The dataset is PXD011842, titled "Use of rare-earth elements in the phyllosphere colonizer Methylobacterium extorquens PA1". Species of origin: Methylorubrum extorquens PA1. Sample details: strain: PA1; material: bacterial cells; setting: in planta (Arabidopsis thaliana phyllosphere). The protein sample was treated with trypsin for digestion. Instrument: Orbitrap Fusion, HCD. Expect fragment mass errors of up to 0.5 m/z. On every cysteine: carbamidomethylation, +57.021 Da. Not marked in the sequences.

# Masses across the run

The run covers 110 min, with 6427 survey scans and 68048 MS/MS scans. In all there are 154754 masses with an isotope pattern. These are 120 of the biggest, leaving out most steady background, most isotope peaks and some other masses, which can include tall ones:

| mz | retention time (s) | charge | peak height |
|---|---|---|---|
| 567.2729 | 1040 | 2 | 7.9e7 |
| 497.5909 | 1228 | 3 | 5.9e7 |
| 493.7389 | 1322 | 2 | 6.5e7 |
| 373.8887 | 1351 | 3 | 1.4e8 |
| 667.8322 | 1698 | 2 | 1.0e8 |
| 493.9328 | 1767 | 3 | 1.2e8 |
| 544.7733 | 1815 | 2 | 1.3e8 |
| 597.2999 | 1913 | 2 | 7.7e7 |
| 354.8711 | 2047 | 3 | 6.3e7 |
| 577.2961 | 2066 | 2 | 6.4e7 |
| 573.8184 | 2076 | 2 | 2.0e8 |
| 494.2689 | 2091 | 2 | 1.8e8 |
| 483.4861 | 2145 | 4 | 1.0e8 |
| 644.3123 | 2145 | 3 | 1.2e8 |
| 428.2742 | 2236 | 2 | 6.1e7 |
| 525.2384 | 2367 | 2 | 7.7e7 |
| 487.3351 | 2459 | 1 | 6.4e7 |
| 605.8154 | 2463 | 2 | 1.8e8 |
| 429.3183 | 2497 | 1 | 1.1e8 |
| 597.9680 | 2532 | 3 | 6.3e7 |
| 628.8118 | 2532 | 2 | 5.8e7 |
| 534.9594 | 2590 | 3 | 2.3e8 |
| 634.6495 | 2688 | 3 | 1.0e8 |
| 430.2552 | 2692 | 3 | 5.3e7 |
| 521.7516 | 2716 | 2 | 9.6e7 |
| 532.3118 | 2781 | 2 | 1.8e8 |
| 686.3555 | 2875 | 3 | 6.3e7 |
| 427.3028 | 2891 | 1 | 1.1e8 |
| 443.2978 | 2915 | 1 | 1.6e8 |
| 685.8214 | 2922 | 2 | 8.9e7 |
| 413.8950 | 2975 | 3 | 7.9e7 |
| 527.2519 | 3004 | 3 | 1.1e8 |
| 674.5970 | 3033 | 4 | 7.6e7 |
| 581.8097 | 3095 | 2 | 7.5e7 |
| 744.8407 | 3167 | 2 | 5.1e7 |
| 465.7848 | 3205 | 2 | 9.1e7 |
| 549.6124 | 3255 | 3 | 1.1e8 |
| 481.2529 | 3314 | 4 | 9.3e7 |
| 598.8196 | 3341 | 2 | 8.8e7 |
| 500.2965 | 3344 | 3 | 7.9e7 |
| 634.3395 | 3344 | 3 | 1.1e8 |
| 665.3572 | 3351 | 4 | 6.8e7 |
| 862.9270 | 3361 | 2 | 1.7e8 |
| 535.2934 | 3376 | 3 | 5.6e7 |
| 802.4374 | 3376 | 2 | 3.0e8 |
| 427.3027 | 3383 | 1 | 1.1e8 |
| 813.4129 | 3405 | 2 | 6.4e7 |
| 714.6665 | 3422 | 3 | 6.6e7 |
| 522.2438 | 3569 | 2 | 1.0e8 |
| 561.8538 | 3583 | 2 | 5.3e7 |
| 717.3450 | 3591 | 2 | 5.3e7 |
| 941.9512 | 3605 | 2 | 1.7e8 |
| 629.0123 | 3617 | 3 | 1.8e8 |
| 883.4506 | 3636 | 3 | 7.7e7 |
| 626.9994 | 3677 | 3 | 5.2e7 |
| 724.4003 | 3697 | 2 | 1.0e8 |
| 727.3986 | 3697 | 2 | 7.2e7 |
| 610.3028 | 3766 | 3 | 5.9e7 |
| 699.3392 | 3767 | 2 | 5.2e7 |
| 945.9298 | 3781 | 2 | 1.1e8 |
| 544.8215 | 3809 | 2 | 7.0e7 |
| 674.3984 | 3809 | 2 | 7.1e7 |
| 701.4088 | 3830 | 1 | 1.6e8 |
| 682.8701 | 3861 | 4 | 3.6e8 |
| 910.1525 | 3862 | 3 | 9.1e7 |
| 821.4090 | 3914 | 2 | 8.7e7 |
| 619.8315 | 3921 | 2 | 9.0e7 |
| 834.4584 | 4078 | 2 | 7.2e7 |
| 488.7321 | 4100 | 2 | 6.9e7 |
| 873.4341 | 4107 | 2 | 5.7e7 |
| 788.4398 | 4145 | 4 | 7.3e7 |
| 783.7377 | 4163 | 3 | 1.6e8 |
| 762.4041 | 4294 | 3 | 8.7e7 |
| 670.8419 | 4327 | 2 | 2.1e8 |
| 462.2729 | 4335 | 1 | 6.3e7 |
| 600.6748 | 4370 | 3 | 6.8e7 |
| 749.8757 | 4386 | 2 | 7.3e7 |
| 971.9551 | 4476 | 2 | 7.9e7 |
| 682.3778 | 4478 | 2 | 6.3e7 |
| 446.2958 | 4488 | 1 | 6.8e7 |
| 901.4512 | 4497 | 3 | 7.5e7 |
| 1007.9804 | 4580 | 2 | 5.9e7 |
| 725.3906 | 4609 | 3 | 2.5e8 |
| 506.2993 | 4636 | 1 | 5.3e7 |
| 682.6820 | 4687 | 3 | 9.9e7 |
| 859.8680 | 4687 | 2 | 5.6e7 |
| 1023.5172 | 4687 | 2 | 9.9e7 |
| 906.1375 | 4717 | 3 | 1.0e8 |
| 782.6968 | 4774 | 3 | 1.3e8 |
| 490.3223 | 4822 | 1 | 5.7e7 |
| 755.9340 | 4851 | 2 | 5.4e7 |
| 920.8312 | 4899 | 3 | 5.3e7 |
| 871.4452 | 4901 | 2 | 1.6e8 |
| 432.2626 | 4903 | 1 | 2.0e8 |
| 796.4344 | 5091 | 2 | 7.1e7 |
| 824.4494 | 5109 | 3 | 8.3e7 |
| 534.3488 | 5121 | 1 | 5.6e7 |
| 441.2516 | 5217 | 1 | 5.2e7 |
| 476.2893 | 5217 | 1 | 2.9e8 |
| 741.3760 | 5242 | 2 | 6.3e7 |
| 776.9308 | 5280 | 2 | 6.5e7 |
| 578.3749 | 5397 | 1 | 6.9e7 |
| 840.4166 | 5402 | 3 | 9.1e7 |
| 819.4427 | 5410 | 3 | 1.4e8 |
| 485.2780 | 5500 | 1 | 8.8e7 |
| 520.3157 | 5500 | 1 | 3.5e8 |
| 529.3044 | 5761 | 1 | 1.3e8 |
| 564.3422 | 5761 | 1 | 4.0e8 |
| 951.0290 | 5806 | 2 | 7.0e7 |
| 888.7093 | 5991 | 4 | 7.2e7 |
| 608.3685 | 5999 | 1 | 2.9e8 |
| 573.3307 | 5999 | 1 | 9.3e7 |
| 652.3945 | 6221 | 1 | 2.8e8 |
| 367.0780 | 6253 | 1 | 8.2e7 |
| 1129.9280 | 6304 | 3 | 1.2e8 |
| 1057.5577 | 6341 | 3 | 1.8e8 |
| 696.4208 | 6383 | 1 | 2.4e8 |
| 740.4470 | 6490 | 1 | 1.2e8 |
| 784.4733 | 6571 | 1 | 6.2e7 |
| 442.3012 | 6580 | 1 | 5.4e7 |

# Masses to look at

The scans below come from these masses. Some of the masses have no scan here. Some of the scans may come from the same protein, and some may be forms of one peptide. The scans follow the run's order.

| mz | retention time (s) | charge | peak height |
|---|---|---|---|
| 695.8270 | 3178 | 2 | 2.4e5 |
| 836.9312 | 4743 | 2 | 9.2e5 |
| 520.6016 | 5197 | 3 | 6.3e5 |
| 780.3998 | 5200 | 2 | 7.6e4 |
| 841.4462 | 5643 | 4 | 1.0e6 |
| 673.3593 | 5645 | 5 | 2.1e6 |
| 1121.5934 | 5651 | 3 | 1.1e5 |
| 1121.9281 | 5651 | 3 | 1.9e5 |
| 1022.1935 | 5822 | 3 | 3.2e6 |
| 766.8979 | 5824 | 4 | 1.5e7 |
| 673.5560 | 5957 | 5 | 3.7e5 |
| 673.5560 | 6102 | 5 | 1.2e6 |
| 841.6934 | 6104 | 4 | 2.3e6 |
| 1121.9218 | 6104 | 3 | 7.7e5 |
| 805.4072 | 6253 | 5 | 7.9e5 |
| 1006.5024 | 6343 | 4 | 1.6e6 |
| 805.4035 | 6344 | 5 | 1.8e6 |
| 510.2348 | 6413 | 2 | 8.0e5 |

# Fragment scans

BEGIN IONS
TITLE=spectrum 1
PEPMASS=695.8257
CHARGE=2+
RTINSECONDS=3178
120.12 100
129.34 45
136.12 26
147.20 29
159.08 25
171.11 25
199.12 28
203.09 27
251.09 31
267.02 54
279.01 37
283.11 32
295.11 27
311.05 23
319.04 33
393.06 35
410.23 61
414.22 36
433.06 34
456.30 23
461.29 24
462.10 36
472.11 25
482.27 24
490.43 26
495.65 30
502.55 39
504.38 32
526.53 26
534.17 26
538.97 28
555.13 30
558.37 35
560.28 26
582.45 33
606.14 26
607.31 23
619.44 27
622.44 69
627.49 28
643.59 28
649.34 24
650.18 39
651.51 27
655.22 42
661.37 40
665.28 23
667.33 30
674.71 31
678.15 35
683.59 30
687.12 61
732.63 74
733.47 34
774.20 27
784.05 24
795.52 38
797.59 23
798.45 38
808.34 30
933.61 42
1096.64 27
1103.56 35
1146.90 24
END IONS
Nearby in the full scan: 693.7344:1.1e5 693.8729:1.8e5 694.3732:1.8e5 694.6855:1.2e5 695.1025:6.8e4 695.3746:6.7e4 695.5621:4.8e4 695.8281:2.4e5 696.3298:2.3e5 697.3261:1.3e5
Peak assignments: 136.12 (Imm-Y), 147.20 (y1+), 159.08 (Imm-W), 267.02 (a2+), 295.11 (b2+), 319.04 (y3+), 410.23 (b3+), 433.06 (y4+), 622.44 (y10++), 649.34 (b5-H2O+), 667.33 (b5+), 687.12 (precursor-H2O++), 795.52 (y7+), 1096.64 (y9+)
Call: FFDWAYKNGDK
Reliability: firm

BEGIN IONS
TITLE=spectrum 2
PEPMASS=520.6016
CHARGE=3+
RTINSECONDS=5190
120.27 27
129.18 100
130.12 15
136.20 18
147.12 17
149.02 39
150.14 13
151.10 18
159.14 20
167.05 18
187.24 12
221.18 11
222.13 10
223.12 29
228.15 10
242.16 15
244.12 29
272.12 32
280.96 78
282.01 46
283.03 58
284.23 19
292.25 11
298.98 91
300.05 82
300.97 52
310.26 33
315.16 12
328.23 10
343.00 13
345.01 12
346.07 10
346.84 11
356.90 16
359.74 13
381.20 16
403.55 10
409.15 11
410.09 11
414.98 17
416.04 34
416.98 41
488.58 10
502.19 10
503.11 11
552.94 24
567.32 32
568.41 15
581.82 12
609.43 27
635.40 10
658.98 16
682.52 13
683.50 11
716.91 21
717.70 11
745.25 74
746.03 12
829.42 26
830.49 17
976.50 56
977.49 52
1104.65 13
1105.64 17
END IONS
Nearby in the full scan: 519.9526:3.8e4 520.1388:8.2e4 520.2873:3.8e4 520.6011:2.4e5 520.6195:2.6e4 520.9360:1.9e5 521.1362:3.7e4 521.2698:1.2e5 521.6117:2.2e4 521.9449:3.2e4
Peak assignments: 129.18 (b2+ or y1-H2O+), 136.20 (Imm-Y), 147.12 (y1+), 159.14 (Imm-W), 244.12 (b3+), 292.25 (y2-H2O+), 310.26 (y2+), 315.16 (a4+), 381.20 (y3+), 552.94 (y8++), 567.32 (y4+), 568.41 (y4+ iso1), 609.43 (y9++), 658.98 (y10++), 745.25 (y12++), 829.42 (y6+), 830.49 (y6+ iso1), 976.50 (y7+), 1104.65 (y8+)
Call: AGDVLKFFDWAYK
Reliability: firm

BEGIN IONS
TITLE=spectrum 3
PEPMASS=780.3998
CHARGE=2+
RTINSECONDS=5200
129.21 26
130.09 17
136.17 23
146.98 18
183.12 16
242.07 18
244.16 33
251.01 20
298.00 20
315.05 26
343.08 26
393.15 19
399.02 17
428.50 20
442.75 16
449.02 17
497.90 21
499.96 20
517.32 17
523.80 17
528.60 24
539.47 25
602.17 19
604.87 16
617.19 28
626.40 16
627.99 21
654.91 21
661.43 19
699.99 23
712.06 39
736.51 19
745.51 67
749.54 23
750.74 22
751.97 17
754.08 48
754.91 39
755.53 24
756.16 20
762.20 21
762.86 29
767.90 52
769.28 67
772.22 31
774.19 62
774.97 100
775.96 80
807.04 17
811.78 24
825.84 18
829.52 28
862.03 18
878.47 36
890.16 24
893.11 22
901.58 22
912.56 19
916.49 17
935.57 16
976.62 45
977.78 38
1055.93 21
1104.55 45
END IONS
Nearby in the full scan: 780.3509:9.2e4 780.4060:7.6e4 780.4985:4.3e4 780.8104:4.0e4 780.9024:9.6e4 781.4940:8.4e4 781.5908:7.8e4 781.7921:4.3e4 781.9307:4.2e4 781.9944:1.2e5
The same neutral mass as scan 2, at another charge and at about the same time. Recurring here: scan 2's b3+, y1+, y6+, y7+ and y8+.
Peak assignments: 129.21 (b2+), 136.17 (Imm-Y), 146.98 (y1+), 244.16 (b3+), 343.08 (b4+), 829.52 (y6+), 878.47 (b8+), 976.62 (y7+), 1104.55 (y8+)
Call: AGDVLKFFDWAYK
Reliability: firm

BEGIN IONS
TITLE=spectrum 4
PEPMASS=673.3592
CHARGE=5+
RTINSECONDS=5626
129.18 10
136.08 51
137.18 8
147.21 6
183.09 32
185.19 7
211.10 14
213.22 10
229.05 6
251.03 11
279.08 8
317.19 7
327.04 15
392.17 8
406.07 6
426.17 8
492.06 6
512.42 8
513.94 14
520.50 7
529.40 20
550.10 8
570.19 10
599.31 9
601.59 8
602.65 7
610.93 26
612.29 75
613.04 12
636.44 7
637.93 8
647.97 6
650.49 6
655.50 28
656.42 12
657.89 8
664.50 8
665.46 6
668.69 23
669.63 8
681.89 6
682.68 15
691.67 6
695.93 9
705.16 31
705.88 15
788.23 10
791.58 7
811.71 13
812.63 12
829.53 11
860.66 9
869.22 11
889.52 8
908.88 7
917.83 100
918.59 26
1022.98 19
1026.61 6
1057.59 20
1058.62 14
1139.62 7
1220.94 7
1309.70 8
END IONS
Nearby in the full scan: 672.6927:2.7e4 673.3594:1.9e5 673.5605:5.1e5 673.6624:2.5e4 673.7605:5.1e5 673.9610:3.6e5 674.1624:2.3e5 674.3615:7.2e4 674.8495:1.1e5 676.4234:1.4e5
Peak assignments: 129.18 (y1-H2O+), 136.08 (Imm-Y), 147.21 (y1+), 317.19 (y3+), 513.94 (y8++), 529.40 (b10++), 599.31 (b6+), 610.93 (b11++), 612.29 (y16+++), 655.50 (y11++), 705.16 (y12++), 811.71 (y14++), 829.53 (b8+), 869.22 (y15++), 889.52 (y7+), 917.83 (y16++), 1022.98 (y18++), 1026.61 (y8+), 1057.59 (b10+), 1058.62 (b10+ iso1), 1139.62 (y9+), 1309.70 (y11+)
Call: NGDKLATELDYVPLPDNVVGLIHEEWKGIK
Reliability: firm

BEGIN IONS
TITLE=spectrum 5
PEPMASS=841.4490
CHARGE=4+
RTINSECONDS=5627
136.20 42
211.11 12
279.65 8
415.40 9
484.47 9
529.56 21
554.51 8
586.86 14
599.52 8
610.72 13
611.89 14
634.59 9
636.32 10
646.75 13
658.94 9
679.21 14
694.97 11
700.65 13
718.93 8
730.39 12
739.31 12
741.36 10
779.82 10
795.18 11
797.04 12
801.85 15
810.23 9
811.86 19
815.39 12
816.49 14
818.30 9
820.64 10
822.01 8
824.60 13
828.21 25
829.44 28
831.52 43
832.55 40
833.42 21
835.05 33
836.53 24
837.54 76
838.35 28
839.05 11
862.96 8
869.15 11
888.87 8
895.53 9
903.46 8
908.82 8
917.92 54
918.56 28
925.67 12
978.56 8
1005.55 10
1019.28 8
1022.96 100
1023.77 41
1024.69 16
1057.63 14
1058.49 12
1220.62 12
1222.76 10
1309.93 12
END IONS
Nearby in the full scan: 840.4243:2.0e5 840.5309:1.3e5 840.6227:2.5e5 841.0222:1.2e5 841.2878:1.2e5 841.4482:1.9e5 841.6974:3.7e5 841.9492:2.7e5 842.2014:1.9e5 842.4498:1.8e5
Same neutral mass as scan 4, at another charge and at about the same time. The peaks in common include scan 4's b8+, b10+, b10++, b11++, y11+, y15++, y16++ and y18++.
Peak assignments: 136.20 (Imm-Y), 415.40 (b8++ or b4+), 529.56 (b10++), 610.72 (b11++), 829.44 (b8+), 869.15 (y15++), 888.87 (y23+++), 917.92 (y16++), 1022.96 (y18++), 1057.63 (b10+), 1220.62 (b11+), 1309.93 (y11+)
Call: NGDKLATELDYVPLPDNVVGLIHEEWKGIK
Reliability: good

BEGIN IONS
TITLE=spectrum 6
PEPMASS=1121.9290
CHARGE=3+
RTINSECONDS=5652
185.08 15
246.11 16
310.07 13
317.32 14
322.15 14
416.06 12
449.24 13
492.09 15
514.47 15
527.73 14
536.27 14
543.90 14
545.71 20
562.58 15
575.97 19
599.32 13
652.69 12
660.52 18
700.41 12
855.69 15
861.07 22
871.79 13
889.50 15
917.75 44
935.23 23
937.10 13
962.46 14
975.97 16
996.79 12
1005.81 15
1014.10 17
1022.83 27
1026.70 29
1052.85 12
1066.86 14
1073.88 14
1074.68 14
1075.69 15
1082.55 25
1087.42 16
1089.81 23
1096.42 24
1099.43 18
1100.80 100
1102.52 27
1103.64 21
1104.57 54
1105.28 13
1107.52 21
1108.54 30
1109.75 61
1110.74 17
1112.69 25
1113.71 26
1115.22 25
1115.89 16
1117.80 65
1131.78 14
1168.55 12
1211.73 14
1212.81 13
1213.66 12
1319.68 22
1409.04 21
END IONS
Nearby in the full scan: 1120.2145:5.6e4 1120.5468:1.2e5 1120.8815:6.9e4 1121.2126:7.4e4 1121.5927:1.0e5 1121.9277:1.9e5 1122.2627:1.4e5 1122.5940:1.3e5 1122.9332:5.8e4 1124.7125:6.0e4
Peak assignments: 317.32 (y3+), 599.32 (b6+), 660.52 (b12++), 700.41 (b7+), 871.79 (b16++), 889.50 (y7+), 917.75 (y16++), 1022.83 (y18++), 1026.70 (y8+), 1112.69 (b21++), 1115.89 (precursor-H2O+++), 1319.68 (b12+), 1409.04 (y12+)
Call: NGDKLATELDYVPLPDNVVGLIHEEWKGIK isolated at M+1
Reliability: fair

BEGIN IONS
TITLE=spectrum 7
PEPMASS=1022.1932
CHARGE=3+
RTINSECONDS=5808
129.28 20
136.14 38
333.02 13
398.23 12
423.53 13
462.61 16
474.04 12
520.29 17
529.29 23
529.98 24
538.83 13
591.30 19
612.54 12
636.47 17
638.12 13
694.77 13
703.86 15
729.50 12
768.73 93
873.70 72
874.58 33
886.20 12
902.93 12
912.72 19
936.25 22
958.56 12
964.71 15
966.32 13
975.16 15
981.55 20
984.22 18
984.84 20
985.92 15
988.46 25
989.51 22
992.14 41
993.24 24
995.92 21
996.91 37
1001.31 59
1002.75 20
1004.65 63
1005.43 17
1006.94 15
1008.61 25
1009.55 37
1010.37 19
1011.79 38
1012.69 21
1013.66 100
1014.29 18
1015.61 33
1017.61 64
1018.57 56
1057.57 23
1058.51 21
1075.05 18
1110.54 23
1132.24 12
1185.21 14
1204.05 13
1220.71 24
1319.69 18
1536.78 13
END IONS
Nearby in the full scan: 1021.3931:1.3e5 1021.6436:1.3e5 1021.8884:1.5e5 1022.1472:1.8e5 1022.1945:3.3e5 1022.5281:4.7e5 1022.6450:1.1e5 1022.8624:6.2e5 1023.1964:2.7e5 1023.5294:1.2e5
Relative to scan 4, the neutral mass is about 298.20 Da lighter. The peaks in common include scan 4's b10+ and b10++. Shifted by that mass, divided by the ion's charge: that scan's y7+ to 591.30 (y4+ here), y11+ to 1011.79 (y8+ here), y16++ to 768.73 (y13++ here), y18++ to 873.70 (y15++ here).
Peak assignments: 129.28 (y1-H2O+), 136.14 (Imm-Y), 333.02 (y2+), 398.23 (b4-NH3+), 529.29 (b10++), 591.30 (y4+), 768.73 (y13++), 873.70 (y15++), 1004.65 (y17++), 1011.79 (y8+), 1012.69 (y8+ iso1), 1057.57 (b10+), 1110.54 (y9+), 1220.71 (b11+), 1319.69 (b12+)
Call: NGDKLATELDYVPLPDNVVGLIHEEWK
Reliability: good

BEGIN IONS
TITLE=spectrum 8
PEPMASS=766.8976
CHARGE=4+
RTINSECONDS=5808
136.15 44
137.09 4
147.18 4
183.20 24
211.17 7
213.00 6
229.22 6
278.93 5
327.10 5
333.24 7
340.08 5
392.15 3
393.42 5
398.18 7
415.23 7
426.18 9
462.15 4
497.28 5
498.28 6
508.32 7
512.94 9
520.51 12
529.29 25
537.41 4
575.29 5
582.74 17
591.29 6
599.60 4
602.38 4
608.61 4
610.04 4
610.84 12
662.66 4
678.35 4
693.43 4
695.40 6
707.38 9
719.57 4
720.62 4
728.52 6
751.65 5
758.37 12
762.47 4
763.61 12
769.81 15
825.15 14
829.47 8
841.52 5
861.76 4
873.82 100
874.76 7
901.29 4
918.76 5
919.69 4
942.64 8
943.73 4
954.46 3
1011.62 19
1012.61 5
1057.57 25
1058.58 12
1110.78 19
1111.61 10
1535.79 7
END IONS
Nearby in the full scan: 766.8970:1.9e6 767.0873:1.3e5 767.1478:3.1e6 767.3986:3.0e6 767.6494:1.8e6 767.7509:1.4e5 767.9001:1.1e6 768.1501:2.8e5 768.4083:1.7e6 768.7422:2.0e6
Same neutral mass as scan 7, in a different charge state and at about the same time. Recurring here: scan 7's b10+, b10++, y2+, y4+, y8+, y9+ and y15++.
Peak assignments: 136.15 (Imm-Y), 147.18 (y1+), 333.24 (y2+), 398.18 (b4-NH3+), 415.23 (b4+), 512.94 (y13+++), 520.51 (b10-H2O++), 529.29 (b10++), 582.74 (y15+++), 591.29 (y4+), 610.84 (b11++), 662.66 (y11++), 728.52 (y5+), 762.47 (precursor-H2O++++), 825.15 (y14++), 829.47 (b8+), 841.52 (y6+), 873.82 (y15++), 942.64 (b9+), 943.73 (b9+ iso1), 954.46 (y7+), 1011.62 (y8+), 1012.61 (y8+ iso1), 1057.57 (b10+), 1058.58 (b10+ iso1), 1110.78 (y9+), 1111.61 (y9+ iso1), 1535.79 (y13+)
Call: NGDKLATELDYVPLPDNVVGLIHEEWK
Reliability: firm

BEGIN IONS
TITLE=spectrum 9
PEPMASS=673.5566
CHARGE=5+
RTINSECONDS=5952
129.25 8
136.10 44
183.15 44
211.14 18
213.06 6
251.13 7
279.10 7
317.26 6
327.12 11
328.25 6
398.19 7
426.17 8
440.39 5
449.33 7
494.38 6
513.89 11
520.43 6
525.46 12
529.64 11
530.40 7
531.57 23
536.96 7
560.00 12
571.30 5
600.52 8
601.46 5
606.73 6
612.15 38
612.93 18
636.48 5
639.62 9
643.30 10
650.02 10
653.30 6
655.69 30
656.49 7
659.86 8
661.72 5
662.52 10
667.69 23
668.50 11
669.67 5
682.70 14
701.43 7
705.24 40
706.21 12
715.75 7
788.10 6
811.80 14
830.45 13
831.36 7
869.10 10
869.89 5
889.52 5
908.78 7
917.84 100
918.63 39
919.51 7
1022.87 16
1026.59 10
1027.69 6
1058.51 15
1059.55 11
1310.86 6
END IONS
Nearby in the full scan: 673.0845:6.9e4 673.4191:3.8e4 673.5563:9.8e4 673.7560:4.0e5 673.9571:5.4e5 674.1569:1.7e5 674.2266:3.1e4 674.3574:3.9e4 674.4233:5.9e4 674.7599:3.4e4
Compared with scan 4, this peptide measures about 0.99 Da heavier. Shared peaks include that scan's y8+, y8++, y11++, y12++, y14++, y16++, y16+++ and y18++.
Peak assignments: 129.25 (y1-H2O+), 136.10 (Imm-Y), 317.26 (y3+), 398.19 (b4-H2O+), 513.89 (y8++), 600.52 (b6+), 612.15 (y16+++), 650.02 (y17+++), 655.69 (y11++), 701.43 (b7+), 705.24 (y12++), 811.80 (y14++), 830.45 (b8+), 831.36 (b8+ iso1), 869.10 (y15++ or b24+++), 889.52 (y7+), 917.84 (y16++), 1022.87 (y18++), 1026.59 (y8+), 1027.69 (y8+ iso1), 1058.51 (b10+), 1059.55 (b10+ iso1)
Call: N[+0.9840]GDKLATELDYVPLPDNVVGLIHEEWKGIK
Reliability: good

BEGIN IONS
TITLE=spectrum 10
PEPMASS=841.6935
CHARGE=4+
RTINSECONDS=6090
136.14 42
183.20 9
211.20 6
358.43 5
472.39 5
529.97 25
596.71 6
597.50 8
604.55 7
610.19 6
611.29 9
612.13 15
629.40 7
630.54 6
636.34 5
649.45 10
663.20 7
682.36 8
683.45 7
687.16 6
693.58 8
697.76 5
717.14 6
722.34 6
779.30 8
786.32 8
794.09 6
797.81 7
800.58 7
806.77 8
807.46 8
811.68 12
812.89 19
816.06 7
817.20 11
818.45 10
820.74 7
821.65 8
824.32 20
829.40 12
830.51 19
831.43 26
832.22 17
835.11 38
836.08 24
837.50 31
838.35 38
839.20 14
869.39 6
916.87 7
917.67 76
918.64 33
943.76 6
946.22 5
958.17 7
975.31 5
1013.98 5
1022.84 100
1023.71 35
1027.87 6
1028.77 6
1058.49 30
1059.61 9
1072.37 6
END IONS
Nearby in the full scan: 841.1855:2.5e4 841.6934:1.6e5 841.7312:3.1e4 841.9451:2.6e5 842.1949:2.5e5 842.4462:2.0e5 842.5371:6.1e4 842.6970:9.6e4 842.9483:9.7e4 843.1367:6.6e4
Same neutral mass as scan 9, at another charge, but 2 min later. Recurring here: that scan's b8+, b10+, y14++, y16++, y16+++ and y18++.
Peak assignments: 136.14 (Imm-Y), 472.39 (b9++), 529.97 (b10++), 611.29 (b11++), 612.13 (y16+++), 682.36 (y18+++), 811.68 (y14++), 830.51 (b8+), 837.50 (precursor-H2O++++), 917.67 (y16++), 1022.84 (y18++), 1058.49 (b10+), 1059.61 (b10+ iso1), 1072.37 (y19++)
Call: N[+0.9840]GDKLATELDYVPLPDNVVGLIHEEWKGIK
Reliability: tentative

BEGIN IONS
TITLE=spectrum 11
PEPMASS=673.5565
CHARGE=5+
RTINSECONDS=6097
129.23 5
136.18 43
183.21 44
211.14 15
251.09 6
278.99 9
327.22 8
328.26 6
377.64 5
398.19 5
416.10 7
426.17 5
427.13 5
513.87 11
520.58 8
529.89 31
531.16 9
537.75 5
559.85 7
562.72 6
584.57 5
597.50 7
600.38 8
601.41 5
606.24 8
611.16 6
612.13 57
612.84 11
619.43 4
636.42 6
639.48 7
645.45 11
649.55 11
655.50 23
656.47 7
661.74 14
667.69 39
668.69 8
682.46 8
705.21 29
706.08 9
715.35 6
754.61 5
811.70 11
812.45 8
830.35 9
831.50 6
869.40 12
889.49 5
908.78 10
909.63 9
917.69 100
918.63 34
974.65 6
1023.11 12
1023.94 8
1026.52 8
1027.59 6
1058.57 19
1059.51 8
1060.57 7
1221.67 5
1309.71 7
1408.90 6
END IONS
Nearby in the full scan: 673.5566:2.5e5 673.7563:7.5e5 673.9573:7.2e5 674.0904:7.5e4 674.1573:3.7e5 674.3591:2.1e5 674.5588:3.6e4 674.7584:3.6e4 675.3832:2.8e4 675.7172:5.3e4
Same precursor as scan 9, but 2 min later. The peaks in common include that scan's y7+, y8+, y8++, y11++, y12++, y14++, y16++ and y16+++.
Peak assignments: 129.23 (y1-H2O+), 136.18 (Imm-Y), 398.19 (b4-H2O+), 416.10 (b4+), 513.87 (y8++), 529.89 (b10++), 600.38 (b6+), 606.24 (y16-H2O+++), 612.13 (y16+++), 655.50 (y11++), 705.21 (y12++), 715.35 (y19+++), 754.61 (y13++), 811.70 (y14++), 812.45 (b8-H2O+), 830.35 (b8+), 831.50 (b8+ iso1), 869.40 (y15++), 889.49 (y7+), 908.78 (y16-H2O++), 917.69 (y16++), 1026.52 (y8+), 1027.59 (y8+ iso1), 1058.57 (b10+), 1059.51 (b10+ iso1), 1221.67 (b11+), 1309.71 (y11+), 1408.90 (y12+)
Call: N[+0.9840]GDKLATELDYVPLPDNVVGLIHEEWKGIK
Reliability: good

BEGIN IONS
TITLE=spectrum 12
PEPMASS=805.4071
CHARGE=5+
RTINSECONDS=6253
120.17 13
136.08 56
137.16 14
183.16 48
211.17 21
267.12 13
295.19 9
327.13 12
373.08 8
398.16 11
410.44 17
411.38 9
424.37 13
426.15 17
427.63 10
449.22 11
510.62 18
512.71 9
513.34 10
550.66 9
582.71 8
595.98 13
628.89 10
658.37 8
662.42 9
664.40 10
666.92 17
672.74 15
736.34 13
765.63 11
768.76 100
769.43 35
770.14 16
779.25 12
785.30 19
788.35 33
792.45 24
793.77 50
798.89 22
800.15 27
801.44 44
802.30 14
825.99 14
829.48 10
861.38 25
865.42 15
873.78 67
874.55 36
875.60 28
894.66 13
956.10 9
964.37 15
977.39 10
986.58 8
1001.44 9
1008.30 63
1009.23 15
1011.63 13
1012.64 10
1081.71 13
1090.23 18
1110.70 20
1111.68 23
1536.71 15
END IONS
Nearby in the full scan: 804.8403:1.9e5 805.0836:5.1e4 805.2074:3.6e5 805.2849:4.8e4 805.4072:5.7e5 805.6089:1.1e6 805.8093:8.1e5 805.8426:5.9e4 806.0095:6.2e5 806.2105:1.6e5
Peak assignments: 120.17 (Imm-F), 136.08 (Imm-Y), 267.12 (a2+), 295.19 (b2+), 410.44 (b3+), 662.42 (y11++), 672.74 (b17+++), 768.76 (y13++), 779.25 (b13++), 792.45 (b20+++), 829.48 (b14++), 873.78 (y15++), 1008.30 (b17++), 1011.63 (y8+), 1012.64 (y8+ iso1), 1110.70 (y9+), 1111.68 (b9-H2O+)
Call: FFDWAYKNGDKLATELDYVPLPDNVVGLIHEEWK isolated at M+1
Reliability: tentative
Also possible: FFDWAYKN[+0.9840]GDKLATELDYVPLPDNVVGLIHEEWK - speculative

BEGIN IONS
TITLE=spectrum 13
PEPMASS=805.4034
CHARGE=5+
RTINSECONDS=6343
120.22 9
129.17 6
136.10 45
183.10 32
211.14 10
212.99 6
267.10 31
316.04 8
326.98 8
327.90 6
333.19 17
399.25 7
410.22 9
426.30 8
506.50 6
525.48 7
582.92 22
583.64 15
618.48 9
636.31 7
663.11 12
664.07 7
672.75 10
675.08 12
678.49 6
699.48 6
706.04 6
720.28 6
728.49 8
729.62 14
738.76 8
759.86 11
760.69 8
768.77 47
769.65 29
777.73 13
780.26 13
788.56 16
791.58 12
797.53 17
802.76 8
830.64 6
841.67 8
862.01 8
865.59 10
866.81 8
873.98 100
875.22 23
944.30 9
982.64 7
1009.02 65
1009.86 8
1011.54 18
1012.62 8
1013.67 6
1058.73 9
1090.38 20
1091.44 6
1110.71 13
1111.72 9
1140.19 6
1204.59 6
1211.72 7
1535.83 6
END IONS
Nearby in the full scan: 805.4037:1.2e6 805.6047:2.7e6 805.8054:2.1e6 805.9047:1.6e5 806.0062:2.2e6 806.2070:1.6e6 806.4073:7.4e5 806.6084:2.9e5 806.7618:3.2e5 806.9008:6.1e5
Against scan 8, this peptide measures about 958.42 Da heavier. Recurring here: scan 8's y2+, y5+, y6+, y8+, y9+, y11++ and y15++.
Peak assignments: 120.22 (Imm-F), 129.17 (y1-H2O+), 136.10 (Imm-Y), 267.10 (a2+), 316.04 (y2-NH3+), 333.19 (y2+), 410.22 (b3+), 506.50 (y8++), 663.11 (y11++), 720.28 (y12++), 728.49 (y5+), 768.77 (y13++), 841.67 (y6+), 873.98 (y15++), 1011.54 (y8+), 1012.62 (y8+ iso1), 1110.71 (y9+), 1111.72 (y9+ iso1)
Call: FFDWAYKNGDKLATELDYVPLPDN[+0.9840]VVGLIHEEWK
Reliability: fair
Also possible: FFDWAYKN[+0.9840]GDKLATELDYVPLPDNVVGLIHEEWK - speculative
Positional isomers that this scan does not fully resolve.

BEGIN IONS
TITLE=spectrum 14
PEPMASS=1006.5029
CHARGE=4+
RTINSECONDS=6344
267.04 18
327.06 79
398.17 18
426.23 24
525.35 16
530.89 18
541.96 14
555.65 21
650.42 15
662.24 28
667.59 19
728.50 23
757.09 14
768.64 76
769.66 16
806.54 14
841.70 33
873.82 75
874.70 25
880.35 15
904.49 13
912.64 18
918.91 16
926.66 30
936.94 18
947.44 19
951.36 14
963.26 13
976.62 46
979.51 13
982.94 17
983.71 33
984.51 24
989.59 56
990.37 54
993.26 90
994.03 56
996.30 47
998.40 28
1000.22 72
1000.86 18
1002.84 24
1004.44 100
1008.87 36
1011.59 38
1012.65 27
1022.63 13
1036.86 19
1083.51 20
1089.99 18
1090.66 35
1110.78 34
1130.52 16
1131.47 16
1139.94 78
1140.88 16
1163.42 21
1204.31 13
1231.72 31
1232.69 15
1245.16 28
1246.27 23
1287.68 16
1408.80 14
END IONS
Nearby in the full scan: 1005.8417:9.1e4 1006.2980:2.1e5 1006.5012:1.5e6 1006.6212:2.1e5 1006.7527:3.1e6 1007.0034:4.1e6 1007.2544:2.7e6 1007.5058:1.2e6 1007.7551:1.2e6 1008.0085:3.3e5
Against scan 8, this peptide measures about 958.42 Da heavier. The peaks in common include that scan's y5+, y6+, y8+, y9+ and y15++. Moved by the same mass, divided by the ion's charge: scan 8's b10++ to 1008.87 (b17++ here), b11++ to 1089.99 (b18++ here).
Peak assignments: 728.50 (y5+), 768.64 (y13++), 841.70 (y6+), 873.82 (y15++), 951.36 (b16++), 1004.44 (y17++), 1008.87 (b17++), 1011.59 (y8+), 1012.65 (y8+ iso1), 1089.99 (b18++), 1110.78 (y9+), 1130.52 (b9+), 1139.94 (b19++)
Call: FFDWAYKN[+0.9840]GDKLATELDYVPLPDNVVGLIHEEWK
Reliability: fair

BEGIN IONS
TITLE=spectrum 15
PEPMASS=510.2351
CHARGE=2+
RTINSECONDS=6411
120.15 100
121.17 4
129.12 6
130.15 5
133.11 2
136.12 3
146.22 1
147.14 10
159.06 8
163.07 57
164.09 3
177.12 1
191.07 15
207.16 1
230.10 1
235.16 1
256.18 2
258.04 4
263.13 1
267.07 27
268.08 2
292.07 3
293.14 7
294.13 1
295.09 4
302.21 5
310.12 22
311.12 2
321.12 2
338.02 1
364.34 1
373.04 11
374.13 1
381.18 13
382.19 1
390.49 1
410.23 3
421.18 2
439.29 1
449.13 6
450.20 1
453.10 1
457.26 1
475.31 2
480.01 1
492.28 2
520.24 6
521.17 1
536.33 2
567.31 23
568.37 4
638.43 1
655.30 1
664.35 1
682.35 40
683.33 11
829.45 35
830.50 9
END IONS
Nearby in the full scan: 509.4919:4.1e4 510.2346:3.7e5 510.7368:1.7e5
Against scan 2, the neutral mass is about 540.33 Da lighter. Recurring here: that scan's y1+, y3+, y4+ and y6+.
Peak assignments: 120.15 (Imm-F), 129.12 (y1-H2O+), 136.12 (Imm-Y), 147.14 (y1+), 159.06 (Imm-W), 163.07 (a1+), 191.07 (b1+), 293.14 (y2-NH3+), 310.12 (a2+ or y2+), 321.12 (b2-NH3+), 381.18 (y3+), 382.19 (y3+ iso1), 567.31 (y4+), 568.37 (y4+ iso1), 682.35 (y5+), 683.33 (y5+ iso1), 829.45 (y6+), 830.50 (y6+ iso1)
Call: [+43.0058]-FFDWAYK
Reliability: good

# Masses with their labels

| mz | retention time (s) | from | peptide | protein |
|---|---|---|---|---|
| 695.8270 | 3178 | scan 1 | FFDWAYKNGDK | Phosphate-binding protein PstS (B7KV03) |
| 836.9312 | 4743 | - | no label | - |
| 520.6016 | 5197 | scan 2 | AGDVLKFFDWAYK | Phosphate-binding protein PstS (B7KV03) |
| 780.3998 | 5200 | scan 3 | AGDVLKFFDWAYK | Phosphate-binding protein PstS (B7KV03) |
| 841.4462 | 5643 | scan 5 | NGDKLATELDYVPLPDNVVGLIHEEWKGIK | Phosphate-binding protein PstS (B7KV03) |
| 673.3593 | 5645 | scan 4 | NGDKLATELDYVPLPDNVVGLIHEEWKGIK | Phosphate-binding protein PstS (B7KV03) |
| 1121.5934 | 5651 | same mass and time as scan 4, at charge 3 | NGDKLATELDYVPLPDNVVGLIHEEWKGIK | Phosphate-binding protein PstS (B7KV03) |
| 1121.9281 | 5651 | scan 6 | NGDKLATELDYVPLPDNVVGLIHEEWKGIK isolated at M+1 (uncertain) | Phosphate-binding protein PstS (B7KV03), if the peptide is right |
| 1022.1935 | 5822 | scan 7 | NGDKLATELDYVPLPDNVVGLIHEEWK | Phosphate-binding protein PstS (B7KV03) |
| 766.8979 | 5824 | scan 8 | NGDKLATELDYVPLPDNVVGLIHEEWK | Phosphate-binding protein PstS (B7KV03) |
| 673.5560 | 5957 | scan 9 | N[+0.9840]GDKLATELDYVPLPDNVVGLIHEEWKGIK | Phosphate-binding protein PstS (B7KV03) |
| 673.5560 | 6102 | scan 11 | N[+0.9840]GDKLATELDYVPLPDNVVGLIHEEWKGIK | Phosphate-binding protein PstS (B7KV03) |
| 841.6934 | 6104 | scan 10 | N[+0.9840]GDKLATELDYVPLPDNVVGLIHEEWKGIK (uncertain) | Phosphate-binding protein PstS (B7KV03), if the peptide is right |
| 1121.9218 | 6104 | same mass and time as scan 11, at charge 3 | N[+0.9840]GDKLATELDYVPLPDNVVGLIHEEWKGIK | Phosphate-binding protein PstS (B7KV03) |
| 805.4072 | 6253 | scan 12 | FFDWAYKNGDKLATELDYVPLPDNVVGLIHEEWK isolated at M+1 (uncertain) | Phosphate-binding protein PstS (B7KV03), if the peptide is right |
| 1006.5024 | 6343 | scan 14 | FFDWAYKN[+0.9840]GDKLATELDYVPLPDNVVGLIHEEWK (uncertain) | Phosphate-binding protein PstS (B7KV03), if the peptide is right |
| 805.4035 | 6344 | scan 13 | FFDWAYKNGDKLATELDYVPLPDN[+0.9840]VVGLIHEEWK (uncertain) | Phosphate-binding protein PstS (B7KV03), if the peptide is right |
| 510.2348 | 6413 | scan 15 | [+43.0058]-FFDWAYK | Phosphate-binding protein PstS (B7KV03) |

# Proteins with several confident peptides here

- Scans 1, 2, 3, 4, 5, 7, 8, 9, 11 and 15: 5 peptides of Phosphate-binding protein PstS (Mchl_5180, B7KV03, Methylorubrum extorquens). These scans cover residues 294-336 of its 346 residues. Scans 6, 10, 12, 13 and 14 may belong here too.